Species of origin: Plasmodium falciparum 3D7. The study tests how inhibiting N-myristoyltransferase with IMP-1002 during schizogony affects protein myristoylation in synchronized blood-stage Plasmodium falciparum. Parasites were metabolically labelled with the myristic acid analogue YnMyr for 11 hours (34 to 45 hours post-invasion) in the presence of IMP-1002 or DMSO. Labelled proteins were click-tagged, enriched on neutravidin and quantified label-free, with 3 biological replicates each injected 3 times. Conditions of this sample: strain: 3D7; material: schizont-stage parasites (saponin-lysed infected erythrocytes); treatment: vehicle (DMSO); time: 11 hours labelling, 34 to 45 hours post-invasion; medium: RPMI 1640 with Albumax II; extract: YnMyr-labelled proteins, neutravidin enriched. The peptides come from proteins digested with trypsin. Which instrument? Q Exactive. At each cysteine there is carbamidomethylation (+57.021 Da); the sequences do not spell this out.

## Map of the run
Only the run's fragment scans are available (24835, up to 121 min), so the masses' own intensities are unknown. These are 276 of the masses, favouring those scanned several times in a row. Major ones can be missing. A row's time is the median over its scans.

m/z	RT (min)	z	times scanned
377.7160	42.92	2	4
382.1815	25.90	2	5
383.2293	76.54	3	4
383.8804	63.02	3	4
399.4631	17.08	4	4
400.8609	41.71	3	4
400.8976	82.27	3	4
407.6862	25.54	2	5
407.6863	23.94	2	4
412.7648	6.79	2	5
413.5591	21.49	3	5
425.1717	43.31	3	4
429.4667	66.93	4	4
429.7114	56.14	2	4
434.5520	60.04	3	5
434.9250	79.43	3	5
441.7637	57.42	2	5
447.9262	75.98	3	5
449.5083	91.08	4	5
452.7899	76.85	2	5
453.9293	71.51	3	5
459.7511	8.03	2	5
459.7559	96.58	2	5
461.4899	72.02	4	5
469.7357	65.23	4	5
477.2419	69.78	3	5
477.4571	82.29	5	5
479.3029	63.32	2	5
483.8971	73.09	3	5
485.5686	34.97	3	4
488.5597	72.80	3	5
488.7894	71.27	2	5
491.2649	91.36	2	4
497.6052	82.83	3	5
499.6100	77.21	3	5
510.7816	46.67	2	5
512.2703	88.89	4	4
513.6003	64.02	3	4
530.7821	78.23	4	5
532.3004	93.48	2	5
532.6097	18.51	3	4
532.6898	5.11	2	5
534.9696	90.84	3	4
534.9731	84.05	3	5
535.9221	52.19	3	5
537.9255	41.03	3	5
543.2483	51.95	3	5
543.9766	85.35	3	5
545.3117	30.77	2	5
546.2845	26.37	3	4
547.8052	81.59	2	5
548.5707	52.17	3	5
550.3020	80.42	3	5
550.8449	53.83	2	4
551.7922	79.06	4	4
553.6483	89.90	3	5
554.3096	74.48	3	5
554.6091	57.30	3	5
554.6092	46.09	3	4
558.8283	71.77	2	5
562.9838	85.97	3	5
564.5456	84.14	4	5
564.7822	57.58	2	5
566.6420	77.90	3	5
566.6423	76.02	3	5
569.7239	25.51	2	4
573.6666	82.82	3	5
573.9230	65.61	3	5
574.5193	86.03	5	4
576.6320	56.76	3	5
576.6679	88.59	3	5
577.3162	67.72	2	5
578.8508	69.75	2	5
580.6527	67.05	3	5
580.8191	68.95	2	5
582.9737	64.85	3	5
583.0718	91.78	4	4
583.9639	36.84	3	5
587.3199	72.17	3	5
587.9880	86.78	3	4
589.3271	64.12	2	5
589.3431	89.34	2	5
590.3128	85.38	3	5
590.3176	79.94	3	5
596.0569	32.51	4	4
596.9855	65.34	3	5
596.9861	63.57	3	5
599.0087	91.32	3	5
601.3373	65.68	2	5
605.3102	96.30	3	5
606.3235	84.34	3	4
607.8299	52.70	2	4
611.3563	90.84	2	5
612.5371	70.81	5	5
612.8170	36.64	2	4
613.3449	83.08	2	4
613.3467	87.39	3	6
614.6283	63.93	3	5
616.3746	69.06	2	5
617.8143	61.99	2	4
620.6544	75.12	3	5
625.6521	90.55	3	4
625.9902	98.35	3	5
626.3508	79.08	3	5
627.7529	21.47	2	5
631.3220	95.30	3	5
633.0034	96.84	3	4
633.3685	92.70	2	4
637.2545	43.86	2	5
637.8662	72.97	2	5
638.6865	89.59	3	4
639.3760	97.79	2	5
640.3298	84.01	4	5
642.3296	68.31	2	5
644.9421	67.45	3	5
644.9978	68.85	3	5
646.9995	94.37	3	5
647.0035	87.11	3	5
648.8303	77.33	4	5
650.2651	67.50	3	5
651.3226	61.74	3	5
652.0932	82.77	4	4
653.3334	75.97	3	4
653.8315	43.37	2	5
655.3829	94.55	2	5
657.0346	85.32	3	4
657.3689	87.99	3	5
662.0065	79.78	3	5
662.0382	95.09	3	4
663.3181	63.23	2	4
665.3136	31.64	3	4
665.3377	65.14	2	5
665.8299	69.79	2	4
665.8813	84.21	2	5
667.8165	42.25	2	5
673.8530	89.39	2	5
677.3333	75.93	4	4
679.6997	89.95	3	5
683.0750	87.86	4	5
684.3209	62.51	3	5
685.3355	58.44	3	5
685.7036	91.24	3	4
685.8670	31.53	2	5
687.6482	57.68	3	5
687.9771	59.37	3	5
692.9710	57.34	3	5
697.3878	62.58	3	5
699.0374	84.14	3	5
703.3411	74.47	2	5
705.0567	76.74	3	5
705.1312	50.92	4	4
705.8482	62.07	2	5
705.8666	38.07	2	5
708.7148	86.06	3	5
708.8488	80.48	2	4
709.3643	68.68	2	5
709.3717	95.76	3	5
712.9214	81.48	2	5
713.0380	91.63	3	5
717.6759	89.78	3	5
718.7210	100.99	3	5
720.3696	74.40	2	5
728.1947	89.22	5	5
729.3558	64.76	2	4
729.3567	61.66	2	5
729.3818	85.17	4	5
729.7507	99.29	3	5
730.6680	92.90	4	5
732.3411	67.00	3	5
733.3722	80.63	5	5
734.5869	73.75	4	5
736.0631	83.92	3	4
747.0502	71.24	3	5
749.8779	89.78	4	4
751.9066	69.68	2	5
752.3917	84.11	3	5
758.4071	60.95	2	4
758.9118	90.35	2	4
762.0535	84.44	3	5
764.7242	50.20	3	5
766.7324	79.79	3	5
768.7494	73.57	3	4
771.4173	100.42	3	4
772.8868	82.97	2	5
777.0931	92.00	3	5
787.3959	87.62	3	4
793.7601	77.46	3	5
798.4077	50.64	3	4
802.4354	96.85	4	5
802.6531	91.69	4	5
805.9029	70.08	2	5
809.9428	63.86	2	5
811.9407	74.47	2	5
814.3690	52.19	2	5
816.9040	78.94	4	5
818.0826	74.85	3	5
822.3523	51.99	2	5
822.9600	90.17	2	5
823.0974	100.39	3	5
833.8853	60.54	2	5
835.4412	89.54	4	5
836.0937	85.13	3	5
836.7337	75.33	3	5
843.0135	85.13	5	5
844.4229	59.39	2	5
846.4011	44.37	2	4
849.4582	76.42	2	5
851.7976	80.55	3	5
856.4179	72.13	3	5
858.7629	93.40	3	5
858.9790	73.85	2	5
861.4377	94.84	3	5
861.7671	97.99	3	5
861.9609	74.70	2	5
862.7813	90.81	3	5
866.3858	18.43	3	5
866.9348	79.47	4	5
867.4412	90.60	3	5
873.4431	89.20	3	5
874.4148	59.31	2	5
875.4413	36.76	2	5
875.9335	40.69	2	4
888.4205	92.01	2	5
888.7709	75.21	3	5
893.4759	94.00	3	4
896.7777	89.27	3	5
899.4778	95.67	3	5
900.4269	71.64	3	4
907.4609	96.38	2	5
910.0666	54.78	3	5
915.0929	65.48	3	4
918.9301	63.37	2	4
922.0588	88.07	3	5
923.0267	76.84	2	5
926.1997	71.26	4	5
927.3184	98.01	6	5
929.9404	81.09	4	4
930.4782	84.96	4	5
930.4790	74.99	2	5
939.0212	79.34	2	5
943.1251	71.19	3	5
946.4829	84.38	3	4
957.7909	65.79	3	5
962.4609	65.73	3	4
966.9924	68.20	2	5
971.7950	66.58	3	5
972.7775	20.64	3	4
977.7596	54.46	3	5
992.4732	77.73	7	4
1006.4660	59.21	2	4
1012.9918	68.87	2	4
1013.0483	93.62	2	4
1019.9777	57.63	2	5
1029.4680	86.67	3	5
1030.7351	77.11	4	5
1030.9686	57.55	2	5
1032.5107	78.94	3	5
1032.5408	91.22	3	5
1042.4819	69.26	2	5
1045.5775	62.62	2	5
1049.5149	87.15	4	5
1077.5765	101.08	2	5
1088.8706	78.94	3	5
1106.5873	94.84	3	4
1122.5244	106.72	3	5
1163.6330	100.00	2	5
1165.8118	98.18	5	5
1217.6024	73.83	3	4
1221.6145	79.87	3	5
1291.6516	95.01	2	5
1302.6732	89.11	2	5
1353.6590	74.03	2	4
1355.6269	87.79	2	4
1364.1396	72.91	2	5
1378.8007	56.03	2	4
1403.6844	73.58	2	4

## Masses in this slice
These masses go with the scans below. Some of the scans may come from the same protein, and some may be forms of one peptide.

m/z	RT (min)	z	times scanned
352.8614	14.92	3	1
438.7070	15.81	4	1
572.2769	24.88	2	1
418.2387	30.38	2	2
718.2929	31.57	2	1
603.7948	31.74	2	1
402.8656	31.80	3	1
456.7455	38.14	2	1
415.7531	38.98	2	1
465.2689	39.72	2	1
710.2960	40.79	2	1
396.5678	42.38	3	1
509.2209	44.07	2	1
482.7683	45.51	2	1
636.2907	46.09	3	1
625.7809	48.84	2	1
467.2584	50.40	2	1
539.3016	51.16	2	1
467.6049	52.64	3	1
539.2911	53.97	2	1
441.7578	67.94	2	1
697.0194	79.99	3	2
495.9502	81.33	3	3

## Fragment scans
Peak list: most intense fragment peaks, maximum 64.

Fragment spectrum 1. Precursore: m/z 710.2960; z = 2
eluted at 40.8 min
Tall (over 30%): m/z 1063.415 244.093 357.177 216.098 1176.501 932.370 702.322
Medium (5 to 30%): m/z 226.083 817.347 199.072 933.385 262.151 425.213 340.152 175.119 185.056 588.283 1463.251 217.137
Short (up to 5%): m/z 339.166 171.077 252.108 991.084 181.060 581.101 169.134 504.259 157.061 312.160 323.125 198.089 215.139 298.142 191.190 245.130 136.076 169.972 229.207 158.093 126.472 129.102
Annotation:
- y8, 1063.415
- b2, 244.093
- b3, 357.177
- a2, 216.098
- y9, 1176.501
- y7, 932.370
- y5, 702.322
- b2-H2O, 226.083
- y6, 817.347
- y2, 262.151
- y3, 425.213
- b3-NH3, 340.152
- y1, 175.119
- y4, 588.283
- int(IM-CO), 217.137
- b3-H2O, 339.166
- int(IM), 245.130
- imm. Y, 136.076
- y1-NH3, 158.093
Potential peptides:
  NEIMDDNYYSR - 99%

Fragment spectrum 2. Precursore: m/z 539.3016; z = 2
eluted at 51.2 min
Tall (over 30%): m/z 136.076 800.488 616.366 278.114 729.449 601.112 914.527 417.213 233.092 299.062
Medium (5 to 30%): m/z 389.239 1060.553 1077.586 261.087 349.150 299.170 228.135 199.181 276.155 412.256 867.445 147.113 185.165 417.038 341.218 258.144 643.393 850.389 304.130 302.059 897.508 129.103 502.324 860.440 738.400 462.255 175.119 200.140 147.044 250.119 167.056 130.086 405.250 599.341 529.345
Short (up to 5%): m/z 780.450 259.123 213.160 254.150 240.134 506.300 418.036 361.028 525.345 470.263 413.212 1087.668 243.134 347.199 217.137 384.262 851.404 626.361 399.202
Annotation:
- imm. Y, 136.076
- y7, 800.488
- y5, 616.366
- b2, 278.114
- y6, 729.449
- y8, 914.527
- y3, 389.239
- prec, 1077.586
- b2-NH3, 261.087
- b3, 349.150
- int(NAI), 299.170
- int(IN), 228.135
- y2, 276.155
- int(AINI), 412.256
- y1, 147.113
- int(INI), 341.218
- y2-H2O, 258.144
- y8-NH3, 897.508
- y1-H2O, 129.103
- y4, 502.324
- int(IN-CO), 200.140
- a2, 250.119
- y1-NH3, 130.086
- y5-NH3, 599.341
- int(NILE), 470.263
- int(NAIN), 413.212
- int(LE), 243.134
Potential peptides:
  YNAINILEK - 99%

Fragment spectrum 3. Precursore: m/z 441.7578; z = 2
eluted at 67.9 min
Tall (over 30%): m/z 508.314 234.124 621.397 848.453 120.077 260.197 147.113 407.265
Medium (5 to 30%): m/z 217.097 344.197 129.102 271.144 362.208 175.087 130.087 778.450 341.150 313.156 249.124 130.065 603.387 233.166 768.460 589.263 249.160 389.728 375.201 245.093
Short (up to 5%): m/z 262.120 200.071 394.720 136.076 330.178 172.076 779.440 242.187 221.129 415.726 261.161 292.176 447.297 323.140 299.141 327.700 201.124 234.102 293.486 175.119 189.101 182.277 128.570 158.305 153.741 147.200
Annotation:
- y4, 508.314
- a2, 234.124
- y5, 621.397
- y2, 260.197
- y1, 147.113
- y3, 407.265
- int(FLT-H2O), 344.197
- y1-H2O, 129.102
- int(FLT), 362.208
- y1-NH3, 130.087
- int(TF), 249.124
- y5-H2O, 603.387
- int(FL-CO), 233.166
- y6, 768.460
- b3, 375.201
- b2-NH3, 245.093
- b2, 262.120
- y2-H2O, 242.187
- int(TF-CO), 221.129
- int(FL), 261.161
Potential peptides:
  NFLTFLK - 99%

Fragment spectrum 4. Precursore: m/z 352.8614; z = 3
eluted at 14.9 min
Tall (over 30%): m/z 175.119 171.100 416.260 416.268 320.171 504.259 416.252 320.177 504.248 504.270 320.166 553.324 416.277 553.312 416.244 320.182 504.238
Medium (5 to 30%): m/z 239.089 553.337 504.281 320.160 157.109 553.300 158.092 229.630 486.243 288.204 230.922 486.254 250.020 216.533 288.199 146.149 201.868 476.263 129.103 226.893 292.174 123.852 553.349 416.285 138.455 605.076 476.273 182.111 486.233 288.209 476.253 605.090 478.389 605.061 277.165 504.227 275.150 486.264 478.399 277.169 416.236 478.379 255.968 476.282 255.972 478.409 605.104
Annotation:
- y1, 175.119
- y3, 416.260
- b2, 320.171
- b4, 504.259
- y4, 553.324
- y1-H2O, 157.109
- y1-NH3, 158.092
- b4-H2O, 486.243
- y2, 288.204
- a4, 476.263
- a2, 292.174
- y4(2+), 277.165
Potential peptides:
  RYPSHQLR - 99%

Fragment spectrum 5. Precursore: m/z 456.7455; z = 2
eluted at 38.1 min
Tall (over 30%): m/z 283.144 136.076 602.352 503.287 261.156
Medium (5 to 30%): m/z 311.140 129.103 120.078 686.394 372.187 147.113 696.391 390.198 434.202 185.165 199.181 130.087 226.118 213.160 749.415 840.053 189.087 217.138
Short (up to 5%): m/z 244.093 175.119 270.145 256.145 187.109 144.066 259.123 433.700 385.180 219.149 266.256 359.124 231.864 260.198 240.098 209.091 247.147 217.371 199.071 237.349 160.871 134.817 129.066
Annotation:
- a2, 283.144
- imm. Y, 136.076
- y5, 602.352
- y4, 503.287
- y2, 261.156
- b2, 311.140
- y1-H2O, 129.103
- y3-H2O, 372.187
- y1, 147.113
- y3, 390.198
- int(VI-CO), 185.165
- y1-NH3, 130.087
- int(VI), 213.160
- y6, 749.415
- int(EN), 244.093
Potential peptides:
  YFVIENK - 98%

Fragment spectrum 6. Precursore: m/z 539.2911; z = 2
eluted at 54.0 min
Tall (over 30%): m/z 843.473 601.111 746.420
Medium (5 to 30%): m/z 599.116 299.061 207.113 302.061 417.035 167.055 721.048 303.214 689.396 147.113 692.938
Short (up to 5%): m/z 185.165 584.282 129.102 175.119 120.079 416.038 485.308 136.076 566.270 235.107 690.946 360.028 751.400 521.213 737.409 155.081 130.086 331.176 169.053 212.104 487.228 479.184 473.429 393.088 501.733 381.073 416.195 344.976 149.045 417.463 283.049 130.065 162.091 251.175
Annotation:
- y9, 843.473
- y8, 746.420
- a2, 207.113
- y7, 689.396
- y1, 147.113
- y1-H2O, 129.102
- imm. F, 120.079
- y5, 485.308
- b2, 235.107
- int(PG), 155.081
- y1-NH3, 130.086
- int(PGG), 212.104
- int(PGGFG), 416.195
Potential peptides:
  SFPGGFGPAIK - 98%

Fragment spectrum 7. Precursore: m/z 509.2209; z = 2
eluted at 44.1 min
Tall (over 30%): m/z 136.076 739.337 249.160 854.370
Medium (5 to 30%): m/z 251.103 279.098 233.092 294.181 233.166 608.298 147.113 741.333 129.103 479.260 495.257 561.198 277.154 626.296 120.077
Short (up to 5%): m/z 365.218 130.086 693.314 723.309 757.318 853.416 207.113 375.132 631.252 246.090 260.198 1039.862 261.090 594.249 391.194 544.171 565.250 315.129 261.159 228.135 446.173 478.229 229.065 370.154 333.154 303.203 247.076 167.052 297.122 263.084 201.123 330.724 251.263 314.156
Annotation:
- imm. Y, 136.076
- y6, 739.337
- y7, 854.370
- a2, 251.103
- b2, 279.098
- y2, 294.181
- y5, 608.298
- y1, 147.113
- y1-H2O, 129.103
- y4, 479.260
- y2-NH3, 277.154
- y3, 365.218
- y1-NH3, 130.086
- int(MEN), 375.132
- b2-H2O, 261.090
- int(ENA), 315.129
- int(MENA), 446.173
- int(NAF), 333.154
- int(DM), 247.076
Potential peptides:
  YDMENAFK - 99%
Probably mixed in: YLNMSNFK/2 at m/z 508.75, with b3 391.194, y4 495.257, y5 626.296, b6 723.309

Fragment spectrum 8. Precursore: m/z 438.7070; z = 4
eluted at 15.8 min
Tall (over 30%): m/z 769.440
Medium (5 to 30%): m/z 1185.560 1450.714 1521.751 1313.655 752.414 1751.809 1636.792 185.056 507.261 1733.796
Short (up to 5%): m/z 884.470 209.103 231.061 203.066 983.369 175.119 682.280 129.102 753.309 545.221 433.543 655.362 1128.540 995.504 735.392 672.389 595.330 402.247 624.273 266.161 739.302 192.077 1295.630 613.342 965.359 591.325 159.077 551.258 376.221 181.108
Annotation:
- y6, 769.440
- y10, 1185.560
- y12, 1450.714
- y13, 1521.751
- y11, 1313.655
- y6-NH3, 752.414
- prec, 1751.809
- y14, 1636.792
- y8(2+), 507.261
- y7, 884.470
- int(AH), 209.103
- b2, 231.061
- a2, 203.066
- b9, 983.369
- y1, 175.119
- y5-NH3, 655.362
- y9, 1128.540
- y8-H2O, 995.504
- y5, 672.389
- int(PNRLN), 595.330
- y3, 402.247
- b6, 624.273
- int(HK), 266.161
- b7, 739.302
- b9-H2O, 965.359
- int(AH-CO), 181.108
Potential peptides:
  DDAHKGDEDPNRLNR - 99%

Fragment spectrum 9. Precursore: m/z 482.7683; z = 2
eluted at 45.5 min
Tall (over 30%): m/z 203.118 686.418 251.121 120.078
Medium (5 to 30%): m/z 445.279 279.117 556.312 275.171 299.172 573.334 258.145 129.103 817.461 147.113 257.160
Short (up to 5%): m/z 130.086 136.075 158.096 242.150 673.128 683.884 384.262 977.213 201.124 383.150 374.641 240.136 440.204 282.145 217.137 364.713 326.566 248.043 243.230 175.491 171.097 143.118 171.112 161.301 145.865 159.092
Annotation:
- y6, 686.418
- a2, 251.121
- y4, 445.279
- b2, 279.117
- y5-NH3, 556.312
- y2, 275.171
- int(LQG), 299.172
- y5, 573.334
- y2-NH3, 258.145
- y1-H2O, 129.103
- y7, 817.461
- y1, 147.113
- y2-H2O, 257.160
- y1-NH3, 130.086
- int(LQ), 242.150
- int(GI-CO), 143.118
- int(GI), 171.112
Potential peptides:
  FMLQGIQK - 99%

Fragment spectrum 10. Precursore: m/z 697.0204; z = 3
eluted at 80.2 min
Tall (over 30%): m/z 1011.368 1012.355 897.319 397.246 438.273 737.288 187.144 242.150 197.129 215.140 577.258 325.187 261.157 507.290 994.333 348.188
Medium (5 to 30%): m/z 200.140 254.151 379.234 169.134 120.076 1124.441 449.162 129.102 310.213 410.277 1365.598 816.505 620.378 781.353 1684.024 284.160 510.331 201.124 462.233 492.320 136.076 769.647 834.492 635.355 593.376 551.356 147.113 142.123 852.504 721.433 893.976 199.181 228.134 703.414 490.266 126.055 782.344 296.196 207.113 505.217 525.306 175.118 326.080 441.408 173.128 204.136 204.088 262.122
Annotation:
- y9, 1011.368
- y8, 897.319
- b4-H2O, 397.246
- int(PVGAL), 438.273
- y7, 737.288
- a2, 187.144
- int(GAL), 242.150
- b2-H2O, 197.129
- b2, 215.140
- y6, 577.258
- int(PVGA), 325.187
- y3, 261.157
- y9-NH3, 994.333
- y4, 348.188
- int(IN-CO), 200.140
- int(PVG), 254.151
- y10, 1124.441
- y8(2+), 449.162
- y1-H2O, 129.102
- b3-H2O, 310.213
- y13, 1365.598
- y15(2+), 781.353
- b5-H2O, 510.331
- int(LS), 201.124
- y5, 462.233
- b9-H2O, 834.492
- int(PVGALI), 551.356
- y1, 147.113
- b9, 852.504
- int(IN), 228.134
- int(LS-CO), 173.128
- y2, 204.136
Potential peptides:
  ITLSLPVGALINCCDNSGGK - 99%

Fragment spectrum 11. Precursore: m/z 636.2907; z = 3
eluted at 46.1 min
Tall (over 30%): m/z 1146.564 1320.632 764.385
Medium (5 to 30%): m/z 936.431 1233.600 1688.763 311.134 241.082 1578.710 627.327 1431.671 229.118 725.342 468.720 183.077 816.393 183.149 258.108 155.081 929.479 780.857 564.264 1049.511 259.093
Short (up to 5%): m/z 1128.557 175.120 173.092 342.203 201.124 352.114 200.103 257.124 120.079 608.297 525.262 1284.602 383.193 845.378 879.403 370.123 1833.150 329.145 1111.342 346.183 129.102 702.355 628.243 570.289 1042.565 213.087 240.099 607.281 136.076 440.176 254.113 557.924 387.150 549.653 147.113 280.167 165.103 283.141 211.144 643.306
Annotation:
- y10, 1146.564
- y12, 1320.632
- y6, 764.385
- y8, 936.431
- y11, 1233.600
- y15-H2O, 1688.763
- b3-H2O, 311.134
- int(EE-H2O), 241.082
- y14, 1578.710
- y5, 627.327
- y13-H2O, 1431.671
- y13(2+), 725.342
- y8(2+), 468.720
- b2-H2O, 183.077
- int(PI-CO), 183.149
- int(QE), 258.108
- y14-H2O(2+), 780.857
- y9, 1049.511
- int(EE), 259.093
- y10-H2O, 1128.557
- y1, 175.120
- a2, 173.092
- int(AQ), 200.103
- imm. F, 120.079
- y11-H2O(2+), 608.297
- y9(2+), 525.262
- int(PIGD), 383.193
- y15-NH3(2+), 845.378
- y7, 879.403
- b3, 329.145
- int(QE-H2O), 240.099
- b4-H2O, 440.176
- int(QEE), 387.150
- int(PI), 211.144
Potential peptides:
  EAQEESSPIGDHGTFFR - 98%
Probably mixed in: VEILNNELGNR/2 at m/z 635.84, with b2 229.118, b3 342.203, y3 346.183, y6 702.355, y7 816.393, y8 929.479, y9 1042.565

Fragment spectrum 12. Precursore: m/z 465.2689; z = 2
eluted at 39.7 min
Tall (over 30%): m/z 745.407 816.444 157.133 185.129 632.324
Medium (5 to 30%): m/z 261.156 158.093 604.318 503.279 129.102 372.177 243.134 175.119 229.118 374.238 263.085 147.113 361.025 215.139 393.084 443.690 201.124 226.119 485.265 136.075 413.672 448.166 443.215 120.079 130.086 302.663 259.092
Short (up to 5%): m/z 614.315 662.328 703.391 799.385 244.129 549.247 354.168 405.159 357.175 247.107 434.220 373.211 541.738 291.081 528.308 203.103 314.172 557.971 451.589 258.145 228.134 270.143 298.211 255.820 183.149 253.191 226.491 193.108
Annotation:
- y6, 745.407
- y7, 816.444
- a2, 157.133
- b2, 185.129
- y5, 632.324
- y2, 261.156
- y4, 503.279
- y1-H2O, 129.102
- int(LEE), 372.177
- int(LE), 243.134
- y3, 374.238
- y1, 147.113
- int(LE-CO), 215.139
- y4-H2O, 485.265
- int(ALEE), 443.215
- y1-NH3, 130.086
- int(EE), 259.092
- y5-H2O, 614.315
- y2-NH3, 244.129
- int(ELN), 357.175
- y6(2+), 373.211
- int(ALE), 314.172
- int(LN), 228.134
- b3, 298.211
Potential peptides:
  IALEELNK - 99%

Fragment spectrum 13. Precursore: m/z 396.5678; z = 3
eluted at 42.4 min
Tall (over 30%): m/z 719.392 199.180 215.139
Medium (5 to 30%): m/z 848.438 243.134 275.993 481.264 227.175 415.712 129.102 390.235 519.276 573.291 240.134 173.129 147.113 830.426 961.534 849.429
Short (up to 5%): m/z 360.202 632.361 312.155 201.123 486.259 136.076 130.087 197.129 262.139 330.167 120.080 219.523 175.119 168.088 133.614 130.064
Annotation:
- y6, 719.392
- a2, 199.180
- int(LE-CO), 215.139
- y7, 848.438
- int(LE), 243.134
- y8(2+), 481.264
- b2, 227.175
- y7-H2O(2+), 415.712
- y1-H2O, 129.102
- y3, 390.235
- y4, 519.276
- int(SL-CO), 173.129
- y1, 147.113
- y7-H2O, 830.426
- y8, 961.534
- y6(2+), 360.202
- y5, 632.361
- int(LES-H2O), 312.155
- int(SL), 201.123
- int(LEKD), 486.259
- y1-NH3, 130.087
- y2, 262.139
- int(LES), 330.167
Potential peptides:
  LILESLEKDK - 99%

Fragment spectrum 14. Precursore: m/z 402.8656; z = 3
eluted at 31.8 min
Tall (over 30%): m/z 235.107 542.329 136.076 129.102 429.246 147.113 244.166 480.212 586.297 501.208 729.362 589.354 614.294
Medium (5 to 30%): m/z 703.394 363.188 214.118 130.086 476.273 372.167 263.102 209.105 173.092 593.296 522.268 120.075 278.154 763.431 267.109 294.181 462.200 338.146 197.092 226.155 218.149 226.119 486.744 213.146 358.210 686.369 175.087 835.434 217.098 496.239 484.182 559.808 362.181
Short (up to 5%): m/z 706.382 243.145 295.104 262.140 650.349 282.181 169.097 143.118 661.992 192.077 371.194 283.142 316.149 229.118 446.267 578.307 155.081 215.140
Annotation:
- b2, 235.107
- imm. Y, 136.076
- y1-H2O, 129.102
- y1, 147.113
- y4, 480.212
- a5, 586.297
- b4, 501.208
- b5, 614.294
- y1-NH3, 130.086
- b3, 372.167
- y5, 593.296
- y9(2+), 522.268
- y2, 278.154
- y4-H2O, 462.200
- int(AHE), 338.146
- y8(2+), 486.744
- y7, 835.434
- b2-H2O, 217.098
- y6, 706.382
- int(IDS), 316.149
Potential peptides:
  YAHEIIDSMK - 99%

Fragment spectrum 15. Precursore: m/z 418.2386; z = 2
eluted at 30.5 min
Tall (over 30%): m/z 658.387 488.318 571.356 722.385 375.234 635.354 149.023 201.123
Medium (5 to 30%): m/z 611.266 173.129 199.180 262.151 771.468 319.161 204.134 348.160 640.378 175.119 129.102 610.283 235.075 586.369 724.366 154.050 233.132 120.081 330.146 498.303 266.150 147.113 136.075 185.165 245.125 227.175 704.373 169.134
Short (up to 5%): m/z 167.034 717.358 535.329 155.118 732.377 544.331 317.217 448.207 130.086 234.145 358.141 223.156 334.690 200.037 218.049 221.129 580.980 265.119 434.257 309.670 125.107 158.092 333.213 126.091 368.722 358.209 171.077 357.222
Annotation:
- y6-CH4SO, 658.387
- y4, 488.318
- y5-CH4SO, 571.356
- y6, 722.385
- y3, 375.234
- y5, 635.354
- b2, 201.123
- a2, 173.129
- int(IL-CO), 199.180
- y2, 262.151
- b3, 348.160
- y1, 175.119
- int(SM(+15.99)), 235.075
- b3-H2O, 330.146
- y2-NH3, 245.125
- int(IL), 227.175
- y6-H2O, 704.373
- y5-NH3(2+), 309.670
- y1-NH3, 158.092
- y3-NH3, 358.209
- y3-H2O, 357.222
Potential peptides:
  LSM(+15.99)ILSR - 99%

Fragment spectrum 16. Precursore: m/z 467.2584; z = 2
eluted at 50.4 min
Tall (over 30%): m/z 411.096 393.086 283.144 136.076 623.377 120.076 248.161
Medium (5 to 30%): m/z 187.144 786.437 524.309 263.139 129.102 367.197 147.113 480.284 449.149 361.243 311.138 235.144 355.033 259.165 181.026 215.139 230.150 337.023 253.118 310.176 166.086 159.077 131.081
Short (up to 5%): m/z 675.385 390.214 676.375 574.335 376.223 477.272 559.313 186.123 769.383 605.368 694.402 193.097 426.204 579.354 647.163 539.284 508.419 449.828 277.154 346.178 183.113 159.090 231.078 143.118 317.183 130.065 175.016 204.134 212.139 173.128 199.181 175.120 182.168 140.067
Annotation:
- a2, 283.144
- imm. Y, 136.076
- y5, 623.377
- y2, 248.161
- y6, 786.437
- y4, 524.309
- y1-H2O, 129.102
- y1, 147.113
- y3, 361.243
- b2, 311.138
- y2-H2O, 230.150
- int(VYL), 376.223
- int(VYLT), 477.272
- b6-H2O, 769.383
- y5-H2O, 605.368
- int(YVY), 426.204
- int(YVYL), 539.284
Potential peptides:
  FYVYLTK - 99%

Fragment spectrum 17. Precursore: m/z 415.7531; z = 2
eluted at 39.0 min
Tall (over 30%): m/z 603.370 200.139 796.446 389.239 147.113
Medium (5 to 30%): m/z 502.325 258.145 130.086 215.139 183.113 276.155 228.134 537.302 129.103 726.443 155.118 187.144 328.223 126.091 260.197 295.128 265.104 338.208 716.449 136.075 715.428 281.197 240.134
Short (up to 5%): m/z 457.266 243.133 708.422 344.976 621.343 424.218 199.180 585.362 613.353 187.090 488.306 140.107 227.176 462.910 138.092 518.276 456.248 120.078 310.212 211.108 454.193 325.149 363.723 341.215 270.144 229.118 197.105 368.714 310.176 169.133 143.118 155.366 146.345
Annotation:
- y5, 603.370
- a2, 200.139
- y3, 389.239
- y1, 147.113
- y4, 502.325
- y2-H2O, 258.145
- y1-NH3, 130.086
- int(LT), 215.139
- y2, 276.155
- b2, 228.134
- y1-H2O, 129.103
- int(LT-CO), 187.144
- int(LTI), 328.223
- y6, 716.449
- int(TILE), 457.266
- int(LE), 243.133
- int(IL-CO), 199.180
- y5-H2O, 585.362
- int(IL), 227.176
- int(LTI-H2O), 310.212
- b2-NH3, 211.108
Potential peptides:
  NLTILEK - 95%

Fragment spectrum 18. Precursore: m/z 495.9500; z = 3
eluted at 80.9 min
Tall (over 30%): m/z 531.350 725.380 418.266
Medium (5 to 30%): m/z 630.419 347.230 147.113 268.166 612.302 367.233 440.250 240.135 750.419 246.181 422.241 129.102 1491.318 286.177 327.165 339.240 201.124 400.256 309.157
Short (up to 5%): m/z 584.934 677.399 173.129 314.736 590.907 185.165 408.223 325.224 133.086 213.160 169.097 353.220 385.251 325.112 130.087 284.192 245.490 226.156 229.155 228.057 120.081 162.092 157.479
Annotation:
- y5, 531.350
- b8, 725.380
- y4, 418.266
- y6, 630.419
- y3, 347.230
- y1, 147.113
- int(LAT-H2O), 268.166
- b5, 440.250
- int(PAA), 240.135
- y2, 246.181
- b5-H2O, 422.241
- y1-H2O, 129.102
- int(LAT), 286.177
- int(PAAS), 327.165
- y4-NH3(2+), 201.124
- y4-H2O, 400.256
- int(VL-CO), 185.165
- a4, 325.224
- int(VL), 213.160
- int(PA), 169.097
- b4, 353.220
- y1-NH3, 130.087
- y2-NH3, 229.155
Potential peptides:
  LPAASLGDMVLATVK - 99%

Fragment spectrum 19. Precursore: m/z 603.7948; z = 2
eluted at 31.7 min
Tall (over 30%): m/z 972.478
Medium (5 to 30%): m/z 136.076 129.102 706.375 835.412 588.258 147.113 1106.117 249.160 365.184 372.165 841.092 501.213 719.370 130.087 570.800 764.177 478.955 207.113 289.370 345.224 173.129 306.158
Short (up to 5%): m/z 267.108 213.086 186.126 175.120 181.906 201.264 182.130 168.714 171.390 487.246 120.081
Same neutral mass as scan 14, in a different charge state and at about the same time. Shared peaks include that scan's b3, b4, y1 and y6.
Annotation:
- y8, 972.478
- imm. Y, 136.076
- y1-H2O, 129.102
- y6, 706.375
- y7, 835.412
- y1, 147.113
- y3, 365.184
- b3, 372.165
- b4, 501.213
- y1-NH3, 130.087
- a2, 207.113
- int(HE), 267.108
Potential peptides:
  YAHEIIDSMK - 99%

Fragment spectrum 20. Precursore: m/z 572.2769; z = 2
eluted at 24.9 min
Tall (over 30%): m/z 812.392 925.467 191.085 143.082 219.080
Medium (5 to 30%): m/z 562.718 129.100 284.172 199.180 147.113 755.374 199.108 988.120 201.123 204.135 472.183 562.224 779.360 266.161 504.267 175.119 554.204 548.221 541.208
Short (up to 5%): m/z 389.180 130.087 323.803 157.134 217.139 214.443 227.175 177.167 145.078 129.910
Annotation:
- y7, 812.392
- y8, 925.467
- a2, 191.085
- b2, 219.080
- y2, 284.172
- y1, 147.113
- y6, 755.374
- y2-H2O, 266.161
- b4, 389.180
- y1-NH3, 130.087
Potential peptides:
  SMIGNDELHK - 99%

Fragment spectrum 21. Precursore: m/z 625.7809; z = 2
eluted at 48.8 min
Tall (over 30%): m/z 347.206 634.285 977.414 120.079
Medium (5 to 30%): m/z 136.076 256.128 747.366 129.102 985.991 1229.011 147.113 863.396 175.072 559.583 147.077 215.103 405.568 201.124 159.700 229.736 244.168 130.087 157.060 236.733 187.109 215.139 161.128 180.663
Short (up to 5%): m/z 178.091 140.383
Annotation: no ion series assigned
Potential peptides: no peptide assigned

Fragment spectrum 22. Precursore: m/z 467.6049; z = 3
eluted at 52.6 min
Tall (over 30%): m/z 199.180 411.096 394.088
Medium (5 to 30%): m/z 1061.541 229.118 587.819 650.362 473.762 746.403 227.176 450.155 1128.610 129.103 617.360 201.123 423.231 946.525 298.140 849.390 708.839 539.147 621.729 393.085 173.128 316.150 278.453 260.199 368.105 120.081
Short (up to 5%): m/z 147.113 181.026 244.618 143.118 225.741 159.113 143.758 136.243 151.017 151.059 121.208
Annotation:
- a2, 199.180
- y9, 1061.541
- int(LD), 229.118
- y10(2+), 587.819
- y8(2+), 473.762
- y6, 746.403
- b2, 227.176
- y1-H2O, 129.103
- y5, 617.360
- int(SL), 201.123
- y8, 946.525
- int(LDS-H2O), 298.140
- int(SL-CO), 173.128
- int(LDS), 316.150
- y2, 260.199
- y1, 147.113
Potential peptides:
  LILDSLENDKLK - 99%

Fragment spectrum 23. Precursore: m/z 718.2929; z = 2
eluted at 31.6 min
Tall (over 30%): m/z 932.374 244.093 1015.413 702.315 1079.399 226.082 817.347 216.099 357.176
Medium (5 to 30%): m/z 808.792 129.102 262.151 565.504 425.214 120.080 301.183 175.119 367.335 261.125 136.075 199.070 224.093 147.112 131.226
Compared with scan 1, the neutral mass is about 15.99 Da heavier. Shared peaks include that scan's b2, b3, y1, y2, y3, y5, y6 and y7. Shifted by that mass: scan 1's y8 to 1079.399.
Annotation:
- y7, 932.374
- b2, 244.093
- y8-CH4SO, 1015.413
- y5, 702.315
- y8, 1079.399
- b2-H2O, 226.082
- y6, 817.347
- a2, 216.099
- b3, 357.176
- y2, 262.151
- y3, 425.214
- y1, 175.119
- int(IM(+15.99)), 261.125
- imm. Y, 136.075
Potential peptides:
  NEIM(+15.99)DDNYYSR - 99%

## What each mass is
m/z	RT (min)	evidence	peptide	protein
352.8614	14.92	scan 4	RYPSHQLR	Plasmodium RESA N-terminal domain-containing protein (C0H4Z7)
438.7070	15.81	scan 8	DDAHKGDEDPNRLNR	Antigen UB05 (A0A143ZXE4)
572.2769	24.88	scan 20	SMIGNDELHK	CLAG3.1 (or a close relative)
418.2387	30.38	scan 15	LSM(+15.99)ILSR	Antigen UB05 (A0A143ZXE4)
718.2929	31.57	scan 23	NEIM(+15.99)DDNYYSR	Plasmodium RESA N-terminal domain-containing protein (C0H4Z7)
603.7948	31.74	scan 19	YAHEIIDSMK	Plasmodium RESA N-terminal domain-containing protein (C0H4Z7)
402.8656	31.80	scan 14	YAHEIIDSMK	Plasmodium RESA N-terminal domain-containing protein (C0H4Z7)
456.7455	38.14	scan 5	YFVIENK	CDP-diacylglycerol--glycerol-3-phosphate 3-phosphatidyltransferase (Q8IB37)
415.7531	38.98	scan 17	NLTILEK	CLAG3.1 (or a close relative)
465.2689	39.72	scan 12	IALEELNK	a variant or close relative of CLAG3.1
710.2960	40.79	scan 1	NEIMDDNYYSR	Plasmodium RESA N-terminal domain-containing protein (C0H4Z7)
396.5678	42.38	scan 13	LILESLEKDK	CLAG3.1 (or a close relative)
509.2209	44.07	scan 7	YDMENAFK	CLAG3.1 (or a close relative)
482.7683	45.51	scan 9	FMLQGIQK	CDP-diacylglycerol--glycerol-3-phosphate 3-phosphatidyltransferase (Q8IB37)
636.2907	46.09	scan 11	EAQEESSPIGDHGTFFR	CLAG3.1
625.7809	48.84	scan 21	unassigned	-
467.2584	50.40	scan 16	FYVYLTK	CLAG3.1 (or a close relative)
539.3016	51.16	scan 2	YNAINILEK	Uncharacterized protein (Q8IJZ2)
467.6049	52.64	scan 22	LILDSLENDKLK	a variant or close relative of CLAG3.1
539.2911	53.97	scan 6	SFPGGFGPAIK	CLAG3.1 (or a close relative)
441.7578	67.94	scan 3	NFLTFLK	Uncharacterized protein (Q8IJZ2)
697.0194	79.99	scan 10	ITLSLPVGALINCCDNSGGK	60S ribosomal protein L23, putative (Q8IE09)
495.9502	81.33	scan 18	LPAASLGDMVLATVK	60S ribosomal protein L23, putative (Q8IE09)

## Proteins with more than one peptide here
- Scans 1, 4, 14, 19 and 23: 3 peptides of Plasmodium RESA N-terminal domain-containing protein (PF3D7_0831400, C0H4Z7). These scans cover residues 139-149, 191-200 and 220-227 of its 302 residues.
- Scans 2 and 3: 2 peptides of Uncharacterized protein (PF3D7_1004500, Q8IJZ2). These scans cover residues 55-63 and 82-88 of its 202 residues.
- Scans 5 and 9: 2 peptides of CDP-diacylglycerol--glycerol-3-phosphate 3-phosphatidyltransferase (PF3D7_0820200, Q8IB37). These scans cover residues 160-166 and 218-225 of its 661 residues.
- Scans 6, 7, 11, 12, 13, 16, 17, 20 and 22: 9 peptides of Cytoadherence-linked asexual protein 3.1 (CLAG3.1, O77310) or of its close relatives.
- Scans 8 and 15: 2 peptides of Antigen UB05 (PF3D7_1038000.2, A0A143ZXE4). These scans cover residues 48-54 and 102-116 of its 120 residues.
- Scans 10 and 18: 2 peptides of 60S ribosomal protein L23, putative (PF3D7_1331800, Q8IE09). These scans cover residues 15-34 and 51-65 of its 139 residues.